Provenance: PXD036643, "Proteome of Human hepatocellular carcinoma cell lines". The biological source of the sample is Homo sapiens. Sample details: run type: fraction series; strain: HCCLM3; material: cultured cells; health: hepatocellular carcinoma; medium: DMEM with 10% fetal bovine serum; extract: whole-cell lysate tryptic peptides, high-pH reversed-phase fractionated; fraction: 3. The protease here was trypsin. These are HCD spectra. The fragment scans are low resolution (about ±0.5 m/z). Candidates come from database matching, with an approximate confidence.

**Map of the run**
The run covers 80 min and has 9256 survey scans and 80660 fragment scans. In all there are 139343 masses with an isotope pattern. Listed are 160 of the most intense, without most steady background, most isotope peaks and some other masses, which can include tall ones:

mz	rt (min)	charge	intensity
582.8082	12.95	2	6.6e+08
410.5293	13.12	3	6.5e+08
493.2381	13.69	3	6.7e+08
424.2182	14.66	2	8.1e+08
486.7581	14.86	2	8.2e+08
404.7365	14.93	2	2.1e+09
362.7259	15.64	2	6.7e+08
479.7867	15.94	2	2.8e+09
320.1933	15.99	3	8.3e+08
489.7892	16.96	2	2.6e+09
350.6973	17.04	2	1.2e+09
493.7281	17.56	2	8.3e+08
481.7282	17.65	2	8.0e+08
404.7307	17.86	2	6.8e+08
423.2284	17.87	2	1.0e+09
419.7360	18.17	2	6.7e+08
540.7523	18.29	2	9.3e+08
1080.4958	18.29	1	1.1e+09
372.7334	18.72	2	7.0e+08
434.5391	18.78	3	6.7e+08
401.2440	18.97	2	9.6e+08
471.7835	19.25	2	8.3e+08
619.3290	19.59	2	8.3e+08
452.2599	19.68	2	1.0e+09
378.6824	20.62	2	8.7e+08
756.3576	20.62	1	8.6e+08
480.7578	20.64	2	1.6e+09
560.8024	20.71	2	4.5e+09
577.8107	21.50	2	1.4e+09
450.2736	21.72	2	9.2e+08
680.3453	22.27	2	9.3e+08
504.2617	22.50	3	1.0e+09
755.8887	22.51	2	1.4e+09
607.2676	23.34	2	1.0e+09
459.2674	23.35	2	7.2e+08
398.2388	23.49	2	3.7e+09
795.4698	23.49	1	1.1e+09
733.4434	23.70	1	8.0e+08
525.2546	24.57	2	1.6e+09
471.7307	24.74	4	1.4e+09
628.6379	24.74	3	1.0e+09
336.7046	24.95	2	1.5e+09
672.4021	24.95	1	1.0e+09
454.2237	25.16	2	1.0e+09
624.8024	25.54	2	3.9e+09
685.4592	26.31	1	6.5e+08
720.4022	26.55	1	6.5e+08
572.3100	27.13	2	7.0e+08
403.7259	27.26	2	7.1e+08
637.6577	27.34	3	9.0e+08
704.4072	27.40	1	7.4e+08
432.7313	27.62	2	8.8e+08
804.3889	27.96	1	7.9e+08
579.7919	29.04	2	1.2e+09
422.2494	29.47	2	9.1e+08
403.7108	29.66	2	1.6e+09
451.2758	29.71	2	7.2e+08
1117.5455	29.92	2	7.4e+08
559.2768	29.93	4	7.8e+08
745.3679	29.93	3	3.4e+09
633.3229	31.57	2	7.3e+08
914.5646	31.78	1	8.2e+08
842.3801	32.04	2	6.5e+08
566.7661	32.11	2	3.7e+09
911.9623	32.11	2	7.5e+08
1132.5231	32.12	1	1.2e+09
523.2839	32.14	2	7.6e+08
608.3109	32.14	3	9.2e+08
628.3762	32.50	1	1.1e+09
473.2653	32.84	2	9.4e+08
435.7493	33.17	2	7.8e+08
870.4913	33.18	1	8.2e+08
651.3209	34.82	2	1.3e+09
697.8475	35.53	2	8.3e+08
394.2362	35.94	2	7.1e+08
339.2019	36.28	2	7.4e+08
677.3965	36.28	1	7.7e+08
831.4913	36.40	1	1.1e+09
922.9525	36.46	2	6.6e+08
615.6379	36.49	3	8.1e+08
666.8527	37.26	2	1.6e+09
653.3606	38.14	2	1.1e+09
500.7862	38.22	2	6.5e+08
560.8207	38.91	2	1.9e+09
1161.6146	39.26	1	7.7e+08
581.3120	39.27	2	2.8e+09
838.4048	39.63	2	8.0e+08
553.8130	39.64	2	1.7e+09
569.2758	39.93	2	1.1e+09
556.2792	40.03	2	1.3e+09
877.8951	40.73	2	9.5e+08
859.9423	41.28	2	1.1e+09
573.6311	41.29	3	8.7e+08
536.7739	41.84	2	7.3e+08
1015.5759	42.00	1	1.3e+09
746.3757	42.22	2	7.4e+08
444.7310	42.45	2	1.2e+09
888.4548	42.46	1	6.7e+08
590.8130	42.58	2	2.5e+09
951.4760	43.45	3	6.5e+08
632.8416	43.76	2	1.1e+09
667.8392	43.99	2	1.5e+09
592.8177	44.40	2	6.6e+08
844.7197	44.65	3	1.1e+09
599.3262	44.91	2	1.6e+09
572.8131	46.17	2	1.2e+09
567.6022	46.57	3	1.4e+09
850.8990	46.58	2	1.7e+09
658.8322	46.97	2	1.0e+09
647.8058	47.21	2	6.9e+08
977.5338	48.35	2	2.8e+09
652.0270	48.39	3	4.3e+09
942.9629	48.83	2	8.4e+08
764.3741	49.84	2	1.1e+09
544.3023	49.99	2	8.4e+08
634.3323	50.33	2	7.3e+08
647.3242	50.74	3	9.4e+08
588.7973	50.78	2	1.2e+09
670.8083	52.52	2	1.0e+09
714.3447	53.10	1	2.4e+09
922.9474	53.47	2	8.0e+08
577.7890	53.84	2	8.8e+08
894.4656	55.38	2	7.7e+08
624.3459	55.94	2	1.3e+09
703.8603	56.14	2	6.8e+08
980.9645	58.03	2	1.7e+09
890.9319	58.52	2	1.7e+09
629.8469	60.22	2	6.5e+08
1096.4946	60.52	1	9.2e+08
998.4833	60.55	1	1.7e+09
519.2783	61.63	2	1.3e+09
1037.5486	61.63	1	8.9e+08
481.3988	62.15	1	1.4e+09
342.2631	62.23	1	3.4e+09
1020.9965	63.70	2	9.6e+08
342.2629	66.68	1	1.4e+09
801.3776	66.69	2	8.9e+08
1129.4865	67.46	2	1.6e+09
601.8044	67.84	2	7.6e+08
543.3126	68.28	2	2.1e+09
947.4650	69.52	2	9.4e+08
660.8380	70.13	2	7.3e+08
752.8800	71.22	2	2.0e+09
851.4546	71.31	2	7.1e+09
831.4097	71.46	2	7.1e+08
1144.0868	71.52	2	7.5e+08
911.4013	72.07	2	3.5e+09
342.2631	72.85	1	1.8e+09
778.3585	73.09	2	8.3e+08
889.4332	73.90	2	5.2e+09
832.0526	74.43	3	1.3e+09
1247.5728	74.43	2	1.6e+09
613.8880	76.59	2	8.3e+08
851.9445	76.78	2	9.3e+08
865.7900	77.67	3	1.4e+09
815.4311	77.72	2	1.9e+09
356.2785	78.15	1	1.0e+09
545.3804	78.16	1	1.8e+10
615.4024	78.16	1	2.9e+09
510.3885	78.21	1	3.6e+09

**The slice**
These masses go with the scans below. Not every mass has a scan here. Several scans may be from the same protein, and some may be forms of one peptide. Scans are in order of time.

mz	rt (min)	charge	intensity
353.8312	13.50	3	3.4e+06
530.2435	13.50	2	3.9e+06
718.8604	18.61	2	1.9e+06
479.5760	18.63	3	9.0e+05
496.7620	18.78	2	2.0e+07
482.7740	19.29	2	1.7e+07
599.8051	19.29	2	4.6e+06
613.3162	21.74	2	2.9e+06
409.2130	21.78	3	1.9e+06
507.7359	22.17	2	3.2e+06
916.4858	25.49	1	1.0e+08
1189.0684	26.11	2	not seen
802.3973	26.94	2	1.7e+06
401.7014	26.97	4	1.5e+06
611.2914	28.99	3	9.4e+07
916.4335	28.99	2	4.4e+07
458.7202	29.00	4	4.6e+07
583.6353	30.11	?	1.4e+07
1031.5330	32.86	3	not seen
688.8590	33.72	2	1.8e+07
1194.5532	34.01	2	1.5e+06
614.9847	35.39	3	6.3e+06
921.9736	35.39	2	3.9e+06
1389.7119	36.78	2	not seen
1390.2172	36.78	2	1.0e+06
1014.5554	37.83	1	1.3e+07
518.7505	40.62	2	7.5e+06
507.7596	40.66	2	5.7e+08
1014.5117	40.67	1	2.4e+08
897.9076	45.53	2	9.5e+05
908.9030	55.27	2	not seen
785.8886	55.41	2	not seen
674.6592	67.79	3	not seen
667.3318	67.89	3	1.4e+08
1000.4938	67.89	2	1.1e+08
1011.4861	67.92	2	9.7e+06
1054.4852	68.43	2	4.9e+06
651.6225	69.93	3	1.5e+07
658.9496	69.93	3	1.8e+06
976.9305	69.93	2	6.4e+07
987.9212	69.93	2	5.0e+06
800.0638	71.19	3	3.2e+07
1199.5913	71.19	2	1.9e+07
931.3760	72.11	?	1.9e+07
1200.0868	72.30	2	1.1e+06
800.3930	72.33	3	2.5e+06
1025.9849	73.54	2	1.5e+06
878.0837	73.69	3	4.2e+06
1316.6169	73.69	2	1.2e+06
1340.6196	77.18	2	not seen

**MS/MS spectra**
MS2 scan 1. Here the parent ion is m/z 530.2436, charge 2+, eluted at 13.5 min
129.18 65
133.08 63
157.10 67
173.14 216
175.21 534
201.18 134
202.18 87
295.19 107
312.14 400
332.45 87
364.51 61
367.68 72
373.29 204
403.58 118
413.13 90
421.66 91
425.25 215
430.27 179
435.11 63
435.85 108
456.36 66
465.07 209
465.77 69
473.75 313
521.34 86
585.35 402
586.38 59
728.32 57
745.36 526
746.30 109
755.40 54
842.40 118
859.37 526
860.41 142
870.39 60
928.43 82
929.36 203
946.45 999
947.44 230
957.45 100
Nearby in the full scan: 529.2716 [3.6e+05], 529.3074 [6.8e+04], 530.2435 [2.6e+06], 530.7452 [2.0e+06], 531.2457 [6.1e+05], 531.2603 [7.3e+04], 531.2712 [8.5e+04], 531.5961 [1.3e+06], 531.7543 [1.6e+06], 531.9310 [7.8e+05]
Assignment: ISNC[+57.0215]C[+57.0215]IHR (0.99)
From: ERBB receptor feedback inhibitor 1 (ERRFI1, Q9UJM3)
Annotation:
  175.21 y1
  312.14 y2
  425.25 y3
  585.35 y4
  745.36 y5
  373.29 y5++
  859.37 y6
  430.27 y6++
  946.45 y7
  473.75 y7++
  201.18 b2
  157.10 y1-H2O
  295.19 y2-NH3
  728.32 y5-NH3
  842.40 y6-NH3
  928.43 y7-H2O
  929.36 y7-NH3
  173.14 a2
  521.34 parent-H2O++
  586.38 y4 isotope
  746.30 y5 isotope
  860.41 y6 isotope
  947.44 y7 isotope

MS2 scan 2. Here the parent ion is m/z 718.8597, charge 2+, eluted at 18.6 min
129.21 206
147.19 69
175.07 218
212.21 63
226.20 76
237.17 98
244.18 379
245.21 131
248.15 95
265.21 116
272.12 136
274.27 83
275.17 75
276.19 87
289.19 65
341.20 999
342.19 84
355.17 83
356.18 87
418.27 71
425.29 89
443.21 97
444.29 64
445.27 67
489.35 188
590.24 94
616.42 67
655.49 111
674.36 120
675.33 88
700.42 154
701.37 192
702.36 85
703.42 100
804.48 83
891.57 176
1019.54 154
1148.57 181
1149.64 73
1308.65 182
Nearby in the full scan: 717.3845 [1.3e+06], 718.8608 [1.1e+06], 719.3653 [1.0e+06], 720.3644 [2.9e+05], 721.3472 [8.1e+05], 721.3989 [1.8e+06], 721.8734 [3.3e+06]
Assignment: KC[+57.0215]EQSTSATLGVR (0.99)
From: Inositol hexakisphosphate kinase 1 (IP6K1, Q92551)
Annotation:
  175.07 y1
  274.27 y2
  444.29 y4
  616.42 y6
  703.42 y7
  804.48 y8
  891.57 y9
  1019.54 y10
  1148.57 y11
  1308.65 y12
  289.19 b2
  418.27 b3
  272.12 b2-NH3
  1149.64 y11 isotope

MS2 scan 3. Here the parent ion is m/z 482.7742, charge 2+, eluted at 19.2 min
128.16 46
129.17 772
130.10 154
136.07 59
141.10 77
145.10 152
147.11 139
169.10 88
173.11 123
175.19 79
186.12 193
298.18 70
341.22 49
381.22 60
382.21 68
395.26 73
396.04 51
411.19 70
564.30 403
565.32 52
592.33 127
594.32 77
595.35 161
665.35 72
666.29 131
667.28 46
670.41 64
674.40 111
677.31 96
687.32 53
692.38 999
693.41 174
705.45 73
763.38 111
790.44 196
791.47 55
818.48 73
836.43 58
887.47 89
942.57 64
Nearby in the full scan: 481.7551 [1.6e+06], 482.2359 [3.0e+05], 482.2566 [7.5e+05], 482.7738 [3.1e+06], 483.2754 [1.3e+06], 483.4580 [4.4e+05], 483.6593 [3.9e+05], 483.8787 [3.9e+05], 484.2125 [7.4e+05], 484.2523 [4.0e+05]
Assignment: EAVTLYLR (0.60) or KMLMKWK (0.10) or anything else (0.30)
From: F-box only protein 38 (FBXO38, Q6PIJ6), if the peptide is right
Annotation for the first candidate:
  175.19 y1
  564.30 y4
  665.35 y5
  677.31 b6
  790.44 b7
  818.48 y7-NH3
  173.11 a2
  136.07 immonium Y
  565.32 y4 isotope
  791.47 b7 isotope

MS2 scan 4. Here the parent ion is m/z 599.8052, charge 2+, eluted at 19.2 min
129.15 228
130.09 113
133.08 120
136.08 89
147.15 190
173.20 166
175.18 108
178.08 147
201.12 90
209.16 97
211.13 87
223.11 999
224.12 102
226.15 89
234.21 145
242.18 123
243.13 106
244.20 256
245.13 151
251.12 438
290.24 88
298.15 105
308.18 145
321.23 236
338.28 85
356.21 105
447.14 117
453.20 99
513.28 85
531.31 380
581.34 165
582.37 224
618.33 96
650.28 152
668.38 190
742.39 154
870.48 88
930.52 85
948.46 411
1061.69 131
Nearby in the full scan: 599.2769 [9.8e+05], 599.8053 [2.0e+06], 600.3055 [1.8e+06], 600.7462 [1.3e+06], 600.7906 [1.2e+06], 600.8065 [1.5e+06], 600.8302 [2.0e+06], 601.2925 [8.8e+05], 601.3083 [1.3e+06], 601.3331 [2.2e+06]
Assignment: HISDQSPLSSK (0.99)
From: Lamina-associated polypeptide 2, isoform alpha (TMPO, P42166)
Annotation:
  147.15 y1
  234.21 y2
  321.23 y3
  531.31 y5
  618.33 y6
  948.46 y9
  1061.69 y10
  251.12 b2
  338.28 b3
  453.20 b4
  581.34 b5
  668.38 b6
  129.15 y1-H2O
  930.52 y9-H2O
  650.28 b6-H2O
  223.11 a2

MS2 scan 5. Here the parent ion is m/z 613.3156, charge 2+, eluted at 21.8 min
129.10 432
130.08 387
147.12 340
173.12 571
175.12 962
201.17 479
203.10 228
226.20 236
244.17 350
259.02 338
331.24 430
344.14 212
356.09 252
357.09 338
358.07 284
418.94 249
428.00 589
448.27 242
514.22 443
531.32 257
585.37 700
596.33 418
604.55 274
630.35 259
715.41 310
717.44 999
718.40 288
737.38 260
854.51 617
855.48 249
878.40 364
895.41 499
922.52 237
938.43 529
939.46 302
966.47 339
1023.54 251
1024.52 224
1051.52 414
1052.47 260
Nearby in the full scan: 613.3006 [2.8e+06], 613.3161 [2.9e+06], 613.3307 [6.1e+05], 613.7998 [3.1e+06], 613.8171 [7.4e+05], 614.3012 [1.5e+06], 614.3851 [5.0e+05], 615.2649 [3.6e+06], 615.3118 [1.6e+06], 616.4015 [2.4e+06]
Assignment: SGGGLHSVAEGVR (0.99)
From: Box C/D snoRNA protein 1 (ZNHIT6, Q9NWK9)
Annotation:
  175.12 y1
  331.24 y3
  531.32 y5
  630.35 y6
  717.44 y7
  854.51 y8
  428.00 y8++
  1024.52 y10
  259.02 b4
  596.33 b7
  895.41 b10
  448.27 b10++
  1051.52 b12
  418.94 y8-H2O++
  344.14 a5
  1023.54 a12
  604.55 parent-H2O++
  718.40 y7 isotope
  855.48 y8 isotope
  1052.47 b12 isotope

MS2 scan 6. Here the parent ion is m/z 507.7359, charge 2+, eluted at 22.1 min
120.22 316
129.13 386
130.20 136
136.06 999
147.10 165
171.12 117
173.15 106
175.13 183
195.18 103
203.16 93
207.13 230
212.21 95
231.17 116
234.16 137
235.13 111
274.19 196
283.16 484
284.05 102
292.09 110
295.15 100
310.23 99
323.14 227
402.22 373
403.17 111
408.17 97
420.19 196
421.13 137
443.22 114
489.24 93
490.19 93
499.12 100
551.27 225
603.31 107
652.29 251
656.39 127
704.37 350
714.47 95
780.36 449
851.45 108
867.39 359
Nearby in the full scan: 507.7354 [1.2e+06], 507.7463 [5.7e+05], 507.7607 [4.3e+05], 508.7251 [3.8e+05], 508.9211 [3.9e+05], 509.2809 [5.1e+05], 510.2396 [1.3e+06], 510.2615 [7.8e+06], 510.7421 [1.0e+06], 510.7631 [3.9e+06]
Assignment: FSGATMASSR (0.99)
From: Mitochondrial dicarboxylate carrier (SLC25A10, Q9UBX3)
Annotation:
  175.13 y1
  420.19 y4
  551.27 y5
  652.29 y6
  780.36 y8
  867.39 y9
  235.13 b2
  292.09 b3
  402.22 y4-H2O
  274.19 b3-H2O
  207.13 a2

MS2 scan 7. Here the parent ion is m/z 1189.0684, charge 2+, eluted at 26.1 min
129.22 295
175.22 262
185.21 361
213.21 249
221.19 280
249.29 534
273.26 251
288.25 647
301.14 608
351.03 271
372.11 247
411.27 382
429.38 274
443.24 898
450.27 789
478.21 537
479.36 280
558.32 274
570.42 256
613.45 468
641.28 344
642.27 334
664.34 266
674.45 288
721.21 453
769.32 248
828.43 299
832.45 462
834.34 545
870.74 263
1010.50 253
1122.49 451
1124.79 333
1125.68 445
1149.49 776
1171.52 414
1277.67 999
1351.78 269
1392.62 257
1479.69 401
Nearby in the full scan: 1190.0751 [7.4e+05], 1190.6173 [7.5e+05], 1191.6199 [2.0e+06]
Assignment: not identified

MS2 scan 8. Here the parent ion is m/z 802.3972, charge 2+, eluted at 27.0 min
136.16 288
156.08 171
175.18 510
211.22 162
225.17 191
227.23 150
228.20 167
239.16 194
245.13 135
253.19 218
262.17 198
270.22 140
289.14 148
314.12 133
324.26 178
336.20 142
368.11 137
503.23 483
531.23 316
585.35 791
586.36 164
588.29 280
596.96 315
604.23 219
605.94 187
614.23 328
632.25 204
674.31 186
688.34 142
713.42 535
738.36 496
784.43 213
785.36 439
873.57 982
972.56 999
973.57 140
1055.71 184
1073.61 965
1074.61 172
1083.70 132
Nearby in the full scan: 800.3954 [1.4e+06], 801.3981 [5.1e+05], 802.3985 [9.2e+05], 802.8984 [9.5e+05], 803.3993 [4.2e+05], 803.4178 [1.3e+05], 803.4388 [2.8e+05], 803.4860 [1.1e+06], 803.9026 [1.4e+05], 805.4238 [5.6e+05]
Assignment: YDDHTVC[+57.0215]KPLISR (0.99)
From: Inositol hexakisphosphate kinase 1 (IP6K1, Q92551)
Annotation:
  175.18 y1
  262.17 y2
  585.35 y5
  713.42 y6
  873.57 y7
  972.56 y8
  1073.61 y9
  605.94 y10++
  531.23 b4
  632.25 b5
  245.13 y2-NH3
  1055.71 y9-H2O
  596.96 y10-H2O++
  614.23 b5-H2O
  503.23 a4
  604.23 a5
  586.36 y5 isotope
  973.57 y8 isotope
  1074.61 y9 isotope

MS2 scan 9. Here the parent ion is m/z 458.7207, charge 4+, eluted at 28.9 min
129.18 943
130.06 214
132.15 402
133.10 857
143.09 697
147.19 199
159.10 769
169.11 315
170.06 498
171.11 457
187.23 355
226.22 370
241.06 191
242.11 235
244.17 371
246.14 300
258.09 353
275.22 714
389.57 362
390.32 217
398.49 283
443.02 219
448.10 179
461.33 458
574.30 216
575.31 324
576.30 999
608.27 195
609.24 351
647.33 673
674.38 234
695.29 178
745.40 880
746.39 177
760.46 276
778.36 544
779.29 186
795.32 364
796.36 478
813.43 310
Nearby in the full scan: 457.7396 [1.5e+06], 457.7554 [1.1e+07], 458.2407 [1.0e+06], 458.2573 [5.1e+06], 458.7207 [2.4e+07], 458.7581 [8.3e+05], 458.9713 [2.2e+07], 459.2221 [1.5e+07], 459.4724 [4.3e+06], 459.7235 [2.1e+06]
Assignment: WVSHDSTVC[+57.0215]LADADKK (0.99)
From: Actin-related protein 2/3 complex subunit 1B (ARPC1B, O15143)
Annotation:
  147.19 y1
  275.22 y2
  461.33 y4
  576.30 y5
  647.33 y6
  760.46 y7
  813.43 b7
  608.27 b5-NH3
  695.29 b6-NH3
  795.32 b7-H2O
  258.09 a2
  159.10 immonium W

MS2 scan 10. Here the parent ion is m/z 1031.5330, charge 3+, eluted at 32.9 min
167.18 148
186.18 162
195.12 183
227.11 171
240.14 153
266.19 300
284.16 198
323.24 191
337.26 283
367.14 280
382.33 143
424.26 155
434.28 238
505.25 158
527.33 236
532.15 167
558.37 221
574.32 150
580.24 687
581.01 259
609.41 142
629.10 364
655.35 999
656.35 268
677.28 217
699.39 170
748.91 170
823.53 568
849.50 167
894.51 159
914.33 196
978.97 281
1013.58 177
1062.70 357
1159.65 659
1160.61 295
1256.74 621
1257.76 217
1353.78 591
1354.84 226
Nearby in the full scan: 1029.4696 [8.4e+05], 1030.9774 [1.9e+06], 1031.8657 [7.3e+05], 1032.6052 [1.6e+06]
Assignment: EEGKGPVAVTGASTPEGTAPPPPAAPAPPKGEK (0.90)
From: Nonsense-mediated mRNA decay factor SMG9 (SMG9, Q9H0W8)
Annotation:
  167.18 y3++
  558.37 y5
  655.35 y6
  823.53 y8
  894.51 y9
  1062.70 y11
  1159.65 y12
  1256.74 y13
  629.10 y13++
  1353.78 y14
  434.28 b9++
  849.50 b9-H2O
  580.24 b6-H2O or y12++
  656.35 y6 isotope
  1160.61 y12 isotope
  1257.76 y13 isotope
  1354.84 y14 isotope

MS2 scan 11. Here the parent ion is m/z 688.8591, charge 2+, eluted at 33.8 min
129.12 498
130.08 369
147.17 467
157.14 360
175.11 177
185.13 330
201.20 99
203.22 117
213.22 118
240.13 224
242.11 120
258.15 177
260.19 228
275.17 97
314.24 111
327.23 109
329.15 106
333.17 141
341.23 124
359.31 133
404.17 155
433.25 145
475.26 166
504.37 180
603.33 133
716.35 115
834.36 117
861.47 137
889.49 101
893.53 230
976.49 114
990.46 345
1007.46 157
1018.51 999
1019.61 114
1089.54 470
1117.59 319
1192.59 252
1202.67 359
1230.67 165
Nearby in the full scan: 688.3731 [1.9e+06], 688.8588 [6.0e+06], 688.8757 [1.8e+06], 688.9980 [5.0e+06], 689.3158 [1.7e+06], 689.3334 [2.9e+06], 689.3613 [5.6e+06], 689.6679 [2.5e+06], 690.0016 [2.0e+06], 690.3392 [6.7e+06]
Assignment: EEKRSTSLSSPR (0.90)
From: E3 ubiquitin-protein ligase Topors (TOPORS, Q9NS56)
Annotation:
  175.11 y1
  834.36 y8
  990.46 y9
  1018.51 b9
  1202.67 b11
  157.14 y1-H2O
  341.23 y3-H2O
  1230.67 y11-NH3
  359.31 y3 or a3
  1019.61 b9 isotope

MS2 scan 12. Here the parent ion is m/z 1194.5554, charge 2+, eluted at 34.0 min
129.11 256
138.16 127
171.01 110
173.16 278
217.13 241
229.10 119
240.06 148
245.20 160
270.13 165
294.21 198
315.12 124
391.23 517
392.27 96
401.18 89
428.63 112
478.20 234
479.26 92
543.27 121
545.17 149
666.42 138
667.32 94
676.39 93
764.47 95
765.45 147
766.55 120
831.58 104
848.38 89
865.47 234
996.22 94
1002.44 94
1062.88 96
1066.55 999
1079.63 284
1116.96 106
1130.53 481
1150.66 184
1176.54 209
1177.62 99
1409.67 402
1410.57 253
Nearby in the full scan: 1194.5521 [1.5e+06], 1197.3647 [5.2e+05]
Assignment: SISGTSTSEKPNSMDTANTSPFK picked at isotope +1 (0.90)
From: Isoform 2 of Ras GTPase-activating protein nGAP (RASAL2, Q9UJF2-2) (or a close relative)
Annotation:
  294.21 y2
  391.23 y3
  478.20 y4
  764.47 y7
  865.47 y8
  1409.67 y13
  1150.66 y22++
  129.11 y1-H2O
  676.39 y6-NH3
  270.13 b3-H2O
  173.16 a2
  848.38 y8-NH3 or b17++
  392.27 y3 isotope
  479.26 y4 isotope
  1410.57 y13 isotope

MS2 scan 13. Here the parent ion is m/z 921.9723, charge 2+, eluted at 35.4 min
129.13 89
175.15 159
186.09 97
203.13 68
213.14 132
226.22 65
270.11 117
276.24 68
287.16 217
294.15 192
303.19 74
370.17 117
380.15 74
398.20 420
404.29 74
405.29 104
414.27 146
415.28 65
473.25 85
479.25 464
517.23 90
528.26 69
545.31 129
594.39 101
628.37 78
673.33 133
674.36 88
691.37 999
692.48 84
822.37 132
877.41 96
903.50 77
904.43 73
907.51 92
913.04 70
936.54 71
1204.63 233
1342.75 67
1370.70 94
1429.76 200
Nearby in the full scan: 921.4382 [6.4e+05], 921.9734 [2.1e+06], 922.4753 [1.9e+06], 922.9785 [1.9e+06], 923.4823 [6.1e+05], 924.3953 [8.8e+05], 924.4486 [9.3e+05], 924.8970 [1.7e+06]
Assignment: LGSRPQPAEAYAEAVQR (0.99)
From: E3 ubiquitin-protein ligase HECTD3 (HECTD3, Q5T447)
Annotation:
  175.15 y1
  303.19 y2
  473.25 y4
  673.33 y6
  907.51 y8
  1204.63 y11
  1429.76 y13
  414.27 b4
  404.29 b8++
  936.54 b9
  1370.70 b13
  545.31 y10-H2O++
  1342.75 a13
  913.04 parent-H2O++

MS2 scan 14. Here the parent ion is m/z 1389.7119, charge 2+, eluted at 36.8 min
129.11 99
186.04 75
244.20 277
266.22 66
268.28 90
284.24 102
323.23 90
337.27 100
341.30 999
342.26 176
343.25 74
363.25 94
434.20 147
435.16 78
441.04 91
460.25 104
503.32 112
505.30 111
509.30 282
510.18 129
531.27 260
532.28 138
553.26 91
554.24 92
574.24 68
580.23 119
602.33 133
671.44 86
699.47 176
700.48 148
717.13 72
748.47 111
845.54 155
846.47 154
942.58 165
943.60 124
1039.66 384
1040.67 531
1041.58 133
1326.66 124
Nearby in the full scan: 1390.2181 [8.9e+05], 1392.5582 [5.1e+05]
Relative to scan 10, this peptide measures about 314.17 Da lighter. Shifted by that mass: that scan's y5 to 244.20 (y2 here), y6 to 341.30 (y3 here), y8 to 509.30 (y5 here), y11 to 748.47 (y8 here), y12 to 845.54 (y9 here).
Assignment: EEGKGPVAVTGASTPEGTAPPPPAAPAPPK (0.90)
From: Nonsense-mediated mRNA decay factor SMG9 (SMG9, Q9H0W8)
Annotation:
  244.20 y2
  341.30 y3
  509.30 y5
  748.47 y8
  845.54 y9
  942.58 y10
  1039.66 y11
  699.47 y15++
  129.11 y1-H2O
  323.23 y3-H2O
  580.23 b6-H2O or y6
  510.18 y5 isotope
  943.60 y10 isotope

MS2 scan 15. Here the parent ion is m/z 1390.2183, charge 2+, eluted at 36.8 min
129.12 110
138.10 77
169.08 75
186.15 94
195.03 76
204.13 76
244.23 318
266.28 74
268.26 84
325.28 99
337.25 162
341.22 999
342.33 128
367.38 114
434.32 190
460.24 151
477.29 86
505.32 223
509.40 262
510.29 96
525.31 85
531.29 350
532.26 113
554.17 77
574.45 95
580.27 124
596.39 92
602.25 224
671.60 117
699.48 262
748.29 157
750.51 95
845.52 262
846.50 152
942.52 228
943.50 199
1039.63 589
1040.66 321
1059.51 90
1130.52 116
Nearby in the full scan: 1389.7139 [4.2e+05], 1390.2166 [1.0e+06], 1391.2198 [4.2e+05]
Assignment: EEGKGPVAVTGASTPEGTAPPPPAAPAPPK picked at isotope +1 (0.90)
From: Nonsense-mediated mRNA decay factor SMG9 (SMG9, Q9H0W8)
Annotation:
  244.23 y2
  341.22 y3
  509.40 y5
  845.52 y9
  942.52 y10
  1039.63 y11
  699.48 y15++
  129.12 y1-H2O
  750.51 b8-H2O
  580.27 b6-H2O or y6
  748.29 y8 or y16++
  510.29 y5 isotope
  846.50 y9 isotope
  1040.66 y11 isotope

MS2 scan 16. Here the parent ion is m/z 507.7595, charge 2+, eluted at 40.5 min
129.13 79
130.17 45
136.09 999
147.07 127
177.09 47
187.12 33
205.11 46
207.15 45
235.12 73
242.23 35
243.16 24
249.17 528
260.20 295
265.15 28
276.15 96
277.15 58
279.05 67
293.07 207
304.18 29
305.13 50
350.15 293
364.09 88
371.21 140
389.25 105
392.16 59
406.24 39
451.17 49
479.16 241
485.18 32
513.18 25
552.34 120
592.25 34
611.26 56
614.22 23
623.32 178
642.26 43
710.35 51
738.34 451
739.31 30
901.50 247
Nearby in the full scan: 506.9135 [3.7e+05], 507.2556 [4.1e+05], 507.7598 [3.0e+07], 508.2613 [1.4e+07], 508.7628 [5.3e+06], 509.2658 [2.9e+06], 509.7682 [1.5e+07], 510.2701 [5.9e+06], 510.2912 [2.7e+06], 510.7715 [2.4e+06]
Assignment: LYDAYELK (0.99)
From: Annexin A5 (ANXA5, P08758)
Annotation:
  147.07 y1
  260.20 y2
  389.25 y3
  552.34 y4
  623.32 y5
  738.34 y6
  901.50 y7
  451.17 y7++
  392.16 b3
  129.13 y1-H2O
  242.23 y2-H2O
  371.21 y3-H2O
  249.17 a2
  364.09 a3
  136.09 immonium Y
  739.31 y6 isotope

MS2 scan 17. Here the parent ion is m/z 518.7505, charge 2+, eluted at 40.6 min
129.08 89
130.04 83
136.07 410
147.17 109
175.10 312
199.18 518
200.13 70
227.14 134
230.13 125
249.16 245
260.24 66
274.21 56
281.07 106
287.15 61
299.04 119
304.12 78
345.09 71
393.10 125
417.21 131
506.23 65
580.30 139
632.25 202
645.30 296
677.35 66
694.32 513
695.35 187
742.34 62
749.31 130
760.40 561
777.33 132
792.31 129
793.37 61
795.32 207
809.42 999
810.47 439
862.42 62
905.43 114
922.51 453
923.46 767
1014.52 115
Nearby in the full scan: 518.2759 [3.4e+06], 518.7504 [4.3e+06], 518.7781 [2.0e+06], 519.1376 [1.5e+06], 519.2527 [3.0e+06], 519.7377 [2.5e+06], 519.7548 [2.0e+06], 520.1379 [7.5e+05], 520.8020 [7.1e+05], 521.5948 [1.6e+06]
Compared with scan 16, this peptide measures about 21.98 Da heavier. Recurring here: that scan's y1 and y2. Moved by the same mass: that scan's y5 to 645.30, y6 to 760.40, y7 to 923.46.
Assignment: LYDAYELK and a sodium ion in place of a proton (+21.982 Da), position not fixed by the fragments (0.90)
From: Annexin A5 (ANXA5, P08758)
Annotation:
  147.17 y1
  260.24 y2
  645.30 y5
  760.40 y6
  923.46 y7
  777.33 b6
  129.08 y1-H2O
  393.10 y3-H2O
  742.34 y6-H2O
  905.43 y7-H2O
  249.16 a2
  749.31 a6
  862.42 a7
  136.07 immonium Y

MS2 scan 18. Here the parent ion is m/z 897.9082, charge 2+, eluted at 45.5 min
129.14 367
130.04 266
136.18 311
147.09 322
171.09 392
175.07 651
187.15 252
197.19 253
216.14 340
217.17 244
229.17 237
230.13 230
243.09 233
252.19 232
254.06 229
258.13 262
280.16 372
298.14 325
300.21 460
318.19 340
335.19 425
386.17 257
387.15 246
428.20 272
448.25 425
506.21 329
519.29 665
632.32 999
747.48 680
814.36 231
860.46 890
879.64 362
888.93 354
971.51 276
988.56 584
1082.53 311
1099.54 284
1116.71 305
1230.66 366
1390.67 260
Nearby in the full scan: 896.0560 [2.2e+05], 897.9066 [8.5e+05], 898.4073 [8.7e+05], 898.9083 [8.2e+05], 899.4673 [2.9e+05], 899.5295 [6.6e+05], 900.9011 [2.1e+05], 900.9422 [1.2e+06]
Assignment: STESC[+57.0215]NQQLDLALC[+57.0215]R (0.99)
From: Lamina-associated polypeptide 2, isoform alpha (TMPO, P42166)
Annotation:
  175.07 y1
  335.19 y2
  448.25 y3
  519.29 y4
  632.32 y5
  747.48 y6
  860.46 y7
  988.56 y8
  1116.71 y9
  1230.66 y10
  1390.67 y11
  318.19 b3
  971.51 y8-NH3
  1099.54 y9-NH3
  171.09 b2-H2O
  300.21 b3-H2O
  888.93 parent-H2O++

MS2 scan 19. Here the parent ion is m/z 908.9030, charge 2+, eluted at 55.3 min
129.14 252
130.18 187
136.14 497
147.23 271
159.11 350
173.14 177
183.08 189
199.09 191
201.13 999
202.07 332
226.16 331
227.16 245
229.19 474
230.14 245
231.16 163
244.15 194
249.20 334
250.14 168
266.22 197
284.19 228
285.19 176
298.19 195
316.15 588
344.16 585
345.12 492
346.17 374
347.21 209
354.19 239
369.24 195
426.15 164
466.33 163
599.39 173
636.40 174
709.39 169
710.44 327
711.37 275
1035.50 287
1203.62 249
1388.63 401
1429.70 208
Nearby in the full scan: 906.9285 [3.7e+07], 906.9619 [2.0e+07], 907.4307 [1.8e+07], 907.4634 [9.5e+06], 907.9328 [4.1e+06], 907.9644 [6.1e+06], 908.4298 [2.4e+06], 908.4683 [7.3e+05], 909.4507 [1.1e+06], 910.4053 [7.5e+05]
Assignment: AEDIPQMDDAFSQTVK with a sodium ion in place of a proton (+21.982 Da) (unlocalised) (0.40) or anything else (0.60)
From: Myoferlin (MYOF, Q9NZM1), if the peptide is right
Annotation:
  147.23 y1
  709.39 y6
  1388.63 y12
  201.13 b2
  316.15 b3
  129.14 y1-H2O
  229.19 y2-NH3
  183.08 b2-H2O
  298.19 b3-H2O
  636.40 b6-H2O
  173.14 a2

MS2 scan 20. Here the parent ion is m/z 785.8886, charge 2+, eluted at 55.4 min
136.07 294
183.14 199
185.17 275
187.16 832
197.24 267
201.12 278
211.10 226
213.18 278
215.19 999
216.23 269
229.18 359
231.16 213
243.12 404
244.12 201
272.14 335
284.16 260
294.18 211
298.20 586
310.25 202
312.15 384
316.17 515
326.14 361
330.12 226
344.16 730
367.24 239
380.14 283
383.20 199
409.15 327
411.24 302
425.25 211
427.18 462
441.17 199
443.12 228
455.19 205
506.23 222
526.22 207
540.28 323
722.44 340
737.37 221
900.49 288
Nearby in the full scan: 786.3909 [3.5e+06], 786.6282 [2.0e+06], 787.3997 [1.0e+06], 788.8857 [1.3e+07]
Assignment: NEGGSLLYEQLGYK (0.80) or anything else (0.20)
From: Sodium-coupled neutral amino acid symporter 2 (SLC38A2, Q96QD8), if the peptide is right
Annotation:
  310.25 y2
  367.24 y3
  737.37 y6
  900.49 y7
  284.16 b3-NH3
  427.18 b5-H2O
  540.28 b6-H2O
  330.12 a4
  136.07 immonium Y

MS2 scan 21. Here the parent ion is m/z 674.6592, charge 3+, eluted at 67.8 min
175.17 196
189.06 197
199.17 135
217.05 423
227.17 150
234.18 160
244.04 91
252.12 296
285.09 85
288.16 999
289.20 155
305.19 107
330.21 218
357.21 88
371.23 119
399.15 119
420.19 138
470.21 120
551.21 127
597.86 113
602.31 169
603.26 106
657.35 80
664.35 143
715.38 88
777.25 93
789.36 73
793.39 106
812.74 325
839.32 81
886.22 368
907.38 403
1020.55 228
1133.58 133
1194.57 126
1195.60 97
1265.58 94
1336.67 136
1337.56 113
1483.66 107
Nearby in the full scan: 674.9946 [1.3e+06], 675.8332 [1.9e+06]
Assignment: GGHFAAFEEPELLAQDIR with a sodium ion in place of a proton (+21.982 Da) (unlocalised) (0.90)
From: Epoxide hydrolase 1 (EPHX1, P07099)
Annotation:
  175.17 y1
  288.16 y2
  602.31 y5
  715.38 y6
  777.25 y13++
  812.74 y14++
  886.22 y15++
  252.12 b3
  399.15 b4
  470.21 b5
  839.32 b8
  420.19 b8++
  1194.57 b11
  597.86 b11++
  234.18 b3-H2O
  371.23 a4
  1195.60 b11 isotope

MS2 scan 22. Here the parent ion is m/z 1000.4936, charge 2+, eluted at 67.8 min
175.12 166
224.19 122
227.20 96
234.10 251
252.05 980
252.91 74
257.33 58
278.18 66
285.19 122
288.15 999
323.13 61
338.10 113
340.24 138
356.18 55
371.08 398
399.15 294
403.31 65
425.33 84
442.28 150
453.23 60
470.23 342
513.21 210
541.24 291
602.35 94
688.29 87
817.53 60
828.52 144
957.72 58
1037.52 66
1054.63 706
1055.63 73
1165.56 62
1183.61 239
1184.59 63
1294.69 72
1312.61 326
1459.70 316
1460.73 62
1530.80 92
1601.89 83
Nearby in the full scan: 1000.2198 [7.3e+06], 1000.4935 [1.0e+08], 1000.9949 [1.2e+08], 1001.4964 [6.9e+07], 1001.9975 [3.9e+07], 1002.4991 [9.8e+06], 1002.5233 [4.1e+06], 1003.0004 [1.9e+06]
Relative to scan 21, the neutral mass is about 21.98 Da lighter. Recurring here: that scan's b3, b4, b5, y1, y2 and y5. Shifted by that mass: that scan's b8 to 817.53.
Assignment: GGHFAAFEEPELLAQDIR (0.99)
From: Epoxide hydrolase 1 (EPHX1, P07099)
Annotation:
  175.12 y1
  288.15 y2
  403.31 y3
  602.35 y5
  828.52 y7
  957.72 y8
  1054.63 y9
  1183.61 y10
  1312.61 y11
  1459.70 y12
  1530.80 y13
  1601.89 y14
  252.05 b3
  399.15 b4
  470.23 b5
  541.24 b6
  688.29 b7
  817.53 b8
  1037.52 y9-NH3
  1165.56 y10-H2O
  1294.69 y11-H2O
  234.10 b3-H2O
  453.23 b5-NH3
  224.19 a3
  371.08 a4
  442.28 a5
  513.21 a6
  1055.63 y9 isotope
  1184.59 y10 isotope
  1460.73 y12 isotope

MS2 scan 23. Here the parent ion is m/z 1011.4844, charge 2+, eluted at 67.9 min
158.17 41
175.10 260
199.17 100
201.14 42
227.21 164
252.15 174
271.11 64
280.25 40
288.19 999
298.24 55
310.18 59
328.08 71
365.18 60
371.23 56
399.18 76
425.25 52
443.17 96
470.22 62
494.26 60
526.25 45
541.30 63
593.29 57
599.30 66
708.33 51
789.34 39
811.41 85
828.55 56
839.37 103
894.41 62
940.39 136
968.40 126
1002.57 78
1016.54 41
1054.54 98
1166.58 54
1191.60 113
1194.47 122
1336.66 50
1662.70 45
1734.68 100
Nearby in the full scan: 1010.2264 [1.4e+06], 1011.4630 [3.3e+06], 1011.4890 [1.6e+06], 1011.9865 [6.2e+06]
Same neutral mass as scan 21, at another charge and at about the same time. The peaks in common include that scan's b3, b4, b5, b8, b11, y1 and y2.
Assignment: GGHFAAFEEPELLAQDIR and a sodium ion in place of a proton (+21.982 Da), position not fixed by the fragments (0.90)
From: Epoxide hydrolase 1 (EPHX1, P07099)
Annotation:
  175.10 y1
  288.19 y2
  828.55 y7
  1054.54 y9
  252.15 b3
  399.18 b4
  470.22 b5
  541.30 b6
  839.37 b8
  968.40 b9
  1194.47 b11
  1734.68 b16
  158.17 y1-NH3
  271.11 y2-NH3
  371.23 a4
  940.39 a9
  811.41 a8 or y7-NH3
  1002.57 parent-H2O++

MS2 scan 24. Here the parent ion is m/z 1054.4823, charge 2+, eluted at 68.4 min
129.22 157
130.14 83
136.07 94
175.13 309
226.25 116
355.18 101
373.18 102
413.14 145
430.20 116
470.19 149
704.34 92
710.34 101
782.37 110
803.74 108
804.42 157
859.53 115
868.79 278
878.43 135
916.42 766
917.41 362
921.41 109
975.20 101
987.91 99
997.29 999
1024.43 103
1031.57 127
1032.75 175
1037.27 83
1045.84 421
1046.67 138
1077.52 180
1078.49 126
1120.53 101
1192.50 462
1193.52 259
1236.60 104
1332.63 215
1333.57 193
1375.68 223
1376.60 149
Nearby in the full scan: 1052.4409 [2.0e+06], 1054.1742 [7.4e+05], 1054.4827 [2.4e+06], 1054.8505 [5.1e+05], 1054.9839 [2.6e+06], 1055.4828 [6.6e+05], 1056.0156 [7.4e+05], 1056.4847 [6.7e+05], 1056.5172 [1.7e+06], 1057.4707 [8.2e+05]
Assignment: DKEETLPLEDGWWGPGTR + a sodium ion in place of a proton (+21.982 Da) (site open) (0.40) or anything else (0.60)
From: Epoxide hydrolase 1 (EPHX1, P07099), if the peptide is right
Annotation:
  175.13 y1
  430.20 y4
  859.53 y7
  916.42 y8
  1031.57 y9
  997.29 y17++
  373.18 b3
  1077.52 b9
  1192.50 b10
  413.14 y4-NH3
  470.19 y5-NH3
  226.25 b2-H2O
  355.18 b3-H2O
  710.34 a6
  1045.84 parent-H2O++
  917.41 y8 isotope
  1078.49 b9 isotope
  1193.52 b10 isotope

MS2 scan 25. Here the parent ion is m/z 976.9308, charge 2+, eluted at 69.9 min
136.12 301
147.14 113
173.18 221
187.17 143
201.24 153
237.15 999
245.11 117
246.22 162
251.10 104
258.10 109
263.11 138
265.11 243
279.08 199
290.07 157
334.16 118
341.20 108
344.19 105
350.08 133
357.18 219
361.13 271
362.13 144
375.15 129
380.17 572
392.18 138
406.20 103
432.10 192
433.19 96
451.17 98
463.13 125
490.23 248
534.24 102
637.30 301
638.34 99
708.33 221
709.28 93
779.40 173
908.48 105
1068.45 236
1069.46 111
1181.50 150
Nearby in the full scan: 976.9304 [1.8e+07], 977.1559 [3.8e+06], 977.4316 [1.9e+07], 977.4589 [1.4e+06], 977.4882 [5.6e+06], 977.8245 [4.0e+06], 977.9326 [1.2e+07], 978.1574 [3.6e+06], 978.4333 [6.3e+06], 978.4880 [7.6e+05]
Assignment: TYDAASYIC[+57.0215]EAAFDEVK (0.99)
From: Lamina-associated polypeptide 2, isoform alpha (TMPO, P42166)
Annotation:
  147.14 y1
  246.22 y2
  375.15 y3
  490.23 y4
  637.30 y5
  708.33 y6
  779.40 y7
  908.48 y8
  1068.45 y9
  1181.50 y10
  265.11 b2
  380.17 b3
  451.17 b4
  357.18 y3-H2O
  237.15 a2
  136.12 immonium Y
  638.34 y5 isotope
  709.28 y6 isotope
  1069.46 y9 isotope

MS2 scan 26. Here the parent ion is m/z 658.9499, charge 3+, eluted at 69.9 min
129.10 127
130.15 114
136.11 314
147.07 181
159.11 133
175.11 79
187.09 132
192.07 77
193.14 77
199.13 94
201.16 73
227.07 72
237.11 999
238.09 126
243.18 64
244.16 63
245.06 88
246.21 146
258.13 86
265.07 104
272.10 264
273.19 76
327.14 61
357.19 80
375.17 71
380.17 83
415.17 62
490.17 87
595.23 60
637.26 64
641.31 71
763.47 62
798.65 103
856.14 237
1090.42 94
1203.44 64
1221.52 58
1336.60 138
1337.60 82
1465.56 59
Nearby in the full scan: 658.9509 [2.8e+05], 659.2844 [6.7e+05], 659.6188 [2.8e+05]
Against scan 25, the neutral mass is about 21.98 Da heavier. Recurring here: scan 25's b2, b3, y1, y2, y3, y4 and y5. Shifted by that mass: scan 25's y9 to 1090.42, y10 to 1203.44.
Assignment: TYDAASYIC[+57.0215]EAAFDEVK with a sodium ion in place of a proton (+21.982 Da) (unlocalised) (0.90)
From: Lamina-associated polypeptide 2, isoform alpha (TMPO, P42166)
Annotation:
  147.07 y1
  246.21 y2
  375.17 y3
  490.17 y4
  637.26 y5
  1090.42 y9
  1203.44 y10
  798.65 y14++
  856.14 y15++
  265.07 b2
  380.17 b3
  129.10 y1-H2O
  357.19 y3-H2O
  237.11 a2
  136.11 immonium Y

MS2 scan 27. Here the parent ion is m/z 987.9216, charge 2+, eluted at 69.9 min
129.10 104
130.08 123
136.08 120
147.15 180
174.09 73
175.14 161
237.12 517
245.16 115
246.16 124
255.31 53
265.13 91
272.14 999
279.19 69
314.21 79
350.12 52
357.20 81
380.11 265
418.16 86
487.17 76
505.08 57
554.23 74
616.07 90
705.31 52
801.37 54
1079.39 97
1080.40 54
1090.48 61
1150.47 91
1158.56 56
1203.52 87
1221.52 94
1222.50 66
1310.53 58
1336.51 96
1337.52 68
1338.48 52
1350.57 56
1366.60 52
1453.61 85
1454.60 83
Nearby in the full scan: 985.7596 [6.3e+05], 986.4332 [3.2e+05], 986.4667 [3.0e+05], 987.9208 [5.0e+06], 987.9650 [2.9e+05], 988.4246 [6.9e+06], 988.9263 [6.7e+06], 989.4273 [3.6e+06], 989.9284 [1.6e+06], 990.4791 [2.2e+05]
Same neutral mass as scan 26, in a different charge state and at about the same time. Recurring here: that scan's b2, b3, y1, y2, y9 and y10.
Assignment: TYDAASYIC[+57.0215]EAAFDEVK, carrying a sodium ion in place of a proton (+21.982 Da) at an undetermined site (0.90)
From: Lamina-associated polypeptide 2, isoform alpha (TMPO, P42166)
Annotation:
  147.15 y1
  246.16 y2
  1090.48 y9
  1203.52 y10
  1366.60 y11
  1453.61 y12
  265.13 b2
  380.11 b3
  1338.48 b12
  129.10 y1-H2O
  130.08 y1-NH3
  357.20 y3-H2O
  505.08 b5-NH3
  237.12 a2
  1310.53 a12
  136.08 immonium Y
  1454.60 y12 isotope

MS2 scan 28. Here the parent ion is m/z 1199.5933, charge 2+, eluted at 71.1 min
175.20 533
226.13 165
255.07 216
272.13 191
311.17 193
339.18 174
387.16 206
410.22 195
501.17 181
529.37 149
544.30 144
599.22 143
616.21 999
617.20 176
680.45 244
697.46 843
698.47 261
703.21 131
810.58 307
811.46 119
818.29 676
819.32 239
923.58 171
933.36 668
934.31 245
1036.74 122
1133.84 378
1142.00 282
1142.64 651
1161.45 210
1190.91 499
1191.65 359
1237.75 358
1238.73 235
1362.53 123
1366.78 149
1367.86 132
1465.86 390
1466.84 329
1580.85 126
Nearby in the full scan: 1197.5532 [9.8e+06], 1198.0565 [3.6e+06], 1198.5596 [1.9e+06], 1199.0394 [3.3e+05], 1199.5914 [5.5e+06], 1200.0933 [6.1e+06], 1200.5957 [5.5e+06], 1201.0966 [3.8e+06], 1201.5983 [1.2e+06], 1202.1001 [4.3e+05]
Assignment: DRDNDSDDVESNLLLPAGIALR (0.99)
From: Myoferlin (MYOF, Q9NZM1)
Annotation:
  175.20 y1
  529.37 y5
  697.46 y7
  810.58 y8
  923.58 y9
  1036.74 y10
  1237.75 y12
  1366.78 y13
  1465.86 y14
  1580.85 y15
  1142.00 y21++
  272.13 b2
  387.16 b3
  501.17 b4
  616.21 b5
  703.21 b6
  818.29 b7
  933.36 b8
  1161.45 b10
  1362.53 b12
  680.45 y7-NH3
  255.07 b2-NH3
  599.22 b5-NH3
  1190.91 parent-H2O++
  617.20 b5 isotope
  698.47 y7 isotope
  811.46 y8 isotope
  819.32 b7 isotope
  934.31 b8 isotope
  1238.73 y12 isotope
  1367.86 y13 isotope
  1466.84 y14 isotope

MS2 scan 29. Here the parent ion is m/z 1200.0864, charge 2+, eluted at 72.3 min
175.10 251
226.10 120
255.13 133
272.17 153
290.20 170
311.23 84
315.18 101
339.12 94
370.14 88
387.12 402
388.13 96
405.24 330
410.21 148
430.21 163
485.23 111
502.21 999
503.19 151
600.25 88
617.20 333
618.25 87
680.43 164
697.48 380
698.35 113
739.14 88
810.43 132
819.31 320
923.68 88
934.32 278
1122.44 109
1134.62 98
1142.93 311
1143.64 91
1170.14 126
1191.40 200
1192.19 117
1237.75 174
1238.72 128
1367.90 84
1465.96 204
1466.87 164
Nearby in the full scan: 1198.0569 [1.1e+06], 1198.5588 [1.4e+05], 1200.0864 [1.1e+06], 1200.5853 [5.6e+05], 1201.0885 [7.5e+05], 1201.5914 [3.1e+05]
Compared with scan 28, the neutral mass is about 0.99 Da heavier. Shared peaks include scan 28's b2, b3, y1, y7, y8, y9, y12 and y14.
Assignment: DRDN[+0.9840]DSDDVESNLLLPAGIALR (0.98)
From: Myoferlin (MYOF, Q9NZM1)
Annotation:
  175.10 y1
  697.48 y7
  810.43 y8
  923.68 y9
  1237.75 y12
  1465.96 y14
  1142.93 y21++
  272.17 b2
  387.12 b3
  502.21 b4
  617.20 b5
  819.31 b7
  934.32 b8
  680.43 y7-NH3
  255.13 b2-NH3
  370.14 b3-NH3
  485.23 b4-NH3
  600.25 b5-NH3
  1191.40 parent-H2O++
  388.13 b3 isotope
  503.19 b4 isotope
  618.25 b5 isotope
  698.35 y7 isotope
  1238.72 y12 isotope
  1466.87 y14 isotope

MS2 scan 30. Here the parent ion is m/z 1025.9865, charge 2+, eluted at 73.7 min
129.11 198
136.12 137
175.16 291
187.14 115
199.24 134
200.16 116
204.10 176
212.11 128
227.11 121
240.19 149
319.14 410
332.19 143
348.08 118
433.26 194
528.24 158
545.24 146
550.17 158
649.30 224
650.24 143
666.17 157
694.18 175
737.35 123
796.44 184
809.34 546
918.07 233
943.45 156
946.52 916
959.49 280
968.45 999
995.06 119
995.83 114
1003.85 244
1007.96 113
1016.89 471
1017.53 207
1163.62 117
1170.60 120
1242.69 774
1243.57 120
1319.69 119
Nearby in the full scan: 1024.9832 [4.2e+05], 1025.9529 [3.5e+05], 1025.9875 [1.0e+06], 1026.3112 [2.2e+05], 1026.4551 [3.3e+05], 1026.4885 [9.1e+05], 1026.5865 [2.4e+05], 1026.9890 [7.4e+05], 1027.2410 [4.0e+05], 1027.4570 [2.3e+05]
Assignment: DTPTQEDWLVSVLPEGSR with a sodium ion in place of a proton (+21.982 Da) (unlocalised) (0.90)
From: Xaa-Pro aminopeptidase 1 (XPNPEP1, Q9NQW7)
Annotation:
  175.16 y1
  319.14 y3
  545.24 y5
  943.45 y9
  1242.69 y11
  918.07 y16++
  968.45 y17++
  694.18 b6
  809.34 b7
  528.24 y5-NH3
  959.49 y17-H2O++
  199.24 b2-H2O
  666.17 a6
  1016.89 parent-H2O++
  1243.57 y11 isotope

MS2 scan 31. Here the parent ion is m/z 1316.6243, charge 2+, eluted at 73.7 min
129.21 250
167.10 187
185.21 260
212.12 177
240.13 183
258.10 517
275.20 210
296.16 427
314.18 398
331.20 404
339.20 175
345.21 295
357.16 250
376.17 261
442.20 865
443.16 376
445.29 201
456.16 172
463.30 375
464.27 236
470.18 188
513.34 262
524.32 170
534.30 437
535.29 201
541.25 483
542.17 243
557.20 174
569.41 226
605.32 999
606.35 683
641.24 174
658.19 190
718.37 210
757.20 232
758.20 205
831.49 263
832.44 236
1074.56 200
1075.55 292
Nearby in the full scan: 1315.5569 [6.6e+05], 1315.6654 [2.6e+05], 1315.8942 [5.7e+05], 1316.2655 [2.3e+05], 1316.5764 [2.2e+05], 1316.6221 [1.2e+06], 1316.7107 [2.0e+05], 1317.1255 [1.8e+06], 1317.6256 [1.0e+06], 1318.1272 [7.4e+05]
Assignment: TDPSEQVEGNC[+57.0215]EIVNELIAASTQK (0.90)
From: SHC SH2 domain-binding protein 1 (SHCBP1, Q8NEM2)
Annotation:
  275.20 y2
  376.17 y3
  463.30 y4
  534.30 y5
  605.32 y6
  718.37 y7
  831.49 y8
  1074.56 y10
  314.18 b3
  658.19 b6
  757.20 b7
  258.10 y2-NH3
  445.29 y4-H2O
  296.16 b3-H2O
  641.24 b6-NH3
  535.29 y5 isotope

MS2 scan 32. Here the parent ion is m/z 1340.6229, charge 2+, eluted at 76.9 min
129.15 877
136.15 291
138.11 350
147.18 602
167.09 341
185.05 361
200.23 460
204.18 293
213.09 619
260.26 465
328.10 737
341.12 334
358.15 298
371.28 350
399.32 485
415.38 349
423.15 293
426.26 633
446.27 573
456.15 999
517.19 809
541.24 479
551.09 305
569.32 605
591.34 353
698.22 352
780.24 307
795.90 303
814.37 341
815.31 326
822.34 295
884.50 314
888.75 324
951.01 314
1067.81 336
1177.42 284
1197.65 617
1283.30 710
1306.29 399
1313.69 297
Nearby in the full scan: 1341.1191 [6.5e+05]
Assignment: unassigned

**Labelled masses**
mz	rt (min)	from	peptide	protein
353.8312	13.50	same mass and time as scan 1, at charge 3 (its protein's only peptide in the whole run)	ISNC[+57.0215]C[+57.0215]IHR	ERRFI1 (rests on one peptide)
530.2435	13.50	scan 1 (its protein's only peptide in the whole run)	ISNC[+57.0215]C[+57.0215]IHR	ERRFI1 (rests on one peptide)
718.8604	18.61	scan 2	KC[+57.0215]EQSTSATLGVR	IP6K1
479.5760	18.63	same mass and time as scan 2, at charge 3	KC[+57.0215]EQSTSATLGVR	IP6K1
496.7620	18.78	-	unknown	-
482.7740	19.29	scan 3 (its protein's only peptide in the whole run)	EAVTLYLR (uncertain)	FBXO38, if the peptide is right (rests on one peptide)
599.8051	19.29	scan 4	HISDQSPLSSK	TMPO
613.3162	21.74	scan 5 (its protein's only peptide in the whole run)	SGGGLHSVAEGVR	ZNHIT6 (rests on one peptide)
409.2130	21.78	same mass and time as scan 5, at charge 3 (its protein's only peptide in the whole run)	SGGGLHSVAEGVR	ZNHIT6 (rests on one peptide)
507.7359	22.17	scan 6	FSGATMASSR	SLC25A10
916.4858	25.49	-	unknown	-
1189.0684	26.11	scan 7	unknown	-
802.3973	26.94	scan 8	YDDHTVC[+57.0215]KPLISR	IP6K1
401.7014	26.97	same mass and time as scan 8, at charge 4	YDDHTVC[+57.0215]KPLISR	IP6K1
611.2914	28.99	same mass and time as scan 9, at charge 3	WVSHDSTVC[+57.0215]LADADKK	ARPC1B
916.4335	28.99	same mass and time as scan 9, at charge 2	WVSHDSTVC[+57.0215]LADADKK	ARPC1B
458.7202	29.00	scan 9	WVSHDSTVC[+57.0215]LADADKK	ARPC1B
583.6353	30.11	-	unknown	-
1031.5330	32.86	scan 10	EEGKGPVAVTGASTPEGTAPPPPAAPAPPKGEK	SMG9
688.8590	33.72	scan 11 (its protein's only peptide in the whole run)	EEKRSTSLSSPR	TOPORS (rests on one peptide)
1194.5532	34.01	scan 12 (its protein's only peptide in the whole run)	SISGTSTSEKPNSMDTANTSPFK picked at isotope +1	RASAL2 (or a close relative) (rests on one peptide)
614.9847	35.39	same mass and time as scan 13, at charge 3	LGSRPQPAEAYAEAVQR	HECTD3
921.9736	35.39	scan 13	LGSRPQPAEAYAEAVQR	HECTD3
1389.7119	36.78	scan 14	EEGKGPVAVTGASTPEGTAPPPPAAPAPPK	SMG9
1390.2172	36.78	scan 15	EEGKGPVAVTGASTPEGTAPPPPAAPAPPK picked at isotope +1	SMG9
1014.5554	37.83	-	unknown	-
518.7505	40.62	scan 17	LYDAYELK and a sodium ion in place of a proton (+21.982 Da), position not fixed by the fragments	ANXA5
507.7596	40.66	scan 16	LYDAYELK	ANXA5
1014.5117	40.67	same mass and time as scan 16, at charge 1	LYDAYELK	ANXA5
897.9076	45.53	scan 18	STESC[+57.0215]NQQLDLALC[+57.0215]R	TMPO
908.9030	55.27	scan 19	AEDIPQMDDAFSQTVK with a sodium ion in place of a proton (+21.982 Da) (unlocalised) (only a guess)	MYOF, if the peptide is right
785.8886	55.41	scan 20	NEGGSLLYEQLGYK (uncertain)	SLC38A2, if the peptide is right
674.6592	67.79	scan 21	GGHFAAFEEPELLAQDIR plus a sodium ion in place of a proton (+21.982 Da), site not determined	EPHX1
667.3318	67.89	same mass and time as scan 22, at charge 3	GGHFAAFEEPELLAQDIR	EPHX1
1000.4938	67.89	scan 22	GGHFAAFEEPELLAQDIR	EPHX1
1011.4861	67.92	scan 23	GGHFAAFEEPELLAQDIR with a sodium ion in place of a proton (+21.982 Da); the site is not settled	EPHX1
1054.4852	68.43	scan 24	DKEETLPLEDGWWGPGTR + a sodium ion in place of a proton (+21.982 Da) (site open) (only a guess)	EPHX1, if the peptide is right
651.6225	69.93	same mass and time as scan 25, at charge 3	TYDAASYIC[+57.0215]EAAFDEVK	TMPO
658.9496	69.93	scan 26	TYDAASYIC[+57.0215]EAAFDEVK and a sodium ion in place of a proton (+21.982 Da), position not fixed by the fragments	TMPO
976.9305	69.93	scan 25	TYDAASYIC[+57.0215]EAAFDEVK	TMPO
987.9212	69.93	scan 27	TYDAASYIC[+57.0215]EAAFDEVK, carrying a sodium ion in place of a proton (+21.982 Da) at an undetermined site	TMPO
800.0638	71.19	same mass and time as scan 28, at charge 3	DRDNDSDDVESNLLLPAGIALR	MYOF
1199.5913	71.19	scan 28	DRDNDSDDVESNLLLPAGIALR	MYOF
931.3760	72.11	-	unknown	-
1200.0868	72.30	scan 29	DRDN[+0.9840]DSDDVESNLLLPAGIALR	MYOF
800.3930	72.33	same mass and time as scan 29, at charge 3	DRDN[+0.9840]DSDDVESNLLLPAGIALR	MYOF
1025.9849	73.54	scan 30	DTPTQEDWLVSVLPEGSR, carrying a sodium ion in place of a proton (+21.982 Da) at an undetermined site	XPNPEP1
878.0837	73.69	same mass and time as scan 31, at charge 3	TDPSEQVEGNC[+57.0215]EIVNELIAASTQK	SHCBP1
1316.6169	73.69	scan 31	TDPSEQVEGNC[+57.0215]EIVNELIAASTQK	SHCBP1
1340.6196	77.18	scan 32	unknown	-

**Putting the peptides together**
- Scans 2 and 8: 2 peptides of Inositol hexakisphosphate kinase 1 (IP6K1, Q92551). These scans cover residues 42-54 and 247-259 of its 441 residues.
- Scans 4, 18, 25, 26 and 27: 3 peptides of Lamina-associated polypeptide 2, isoform alpha (TMPO, P42166). These scans cover residues 346-356, 557-571 and 621-637 of its 694 residues.
- Scans 10, 14 and 15: 2 peptides of Nonsense-mediated mRNA decay factor SMG9 (SMG9, Q9H0W8). These scans cover residues 105-137 of its 520 residues.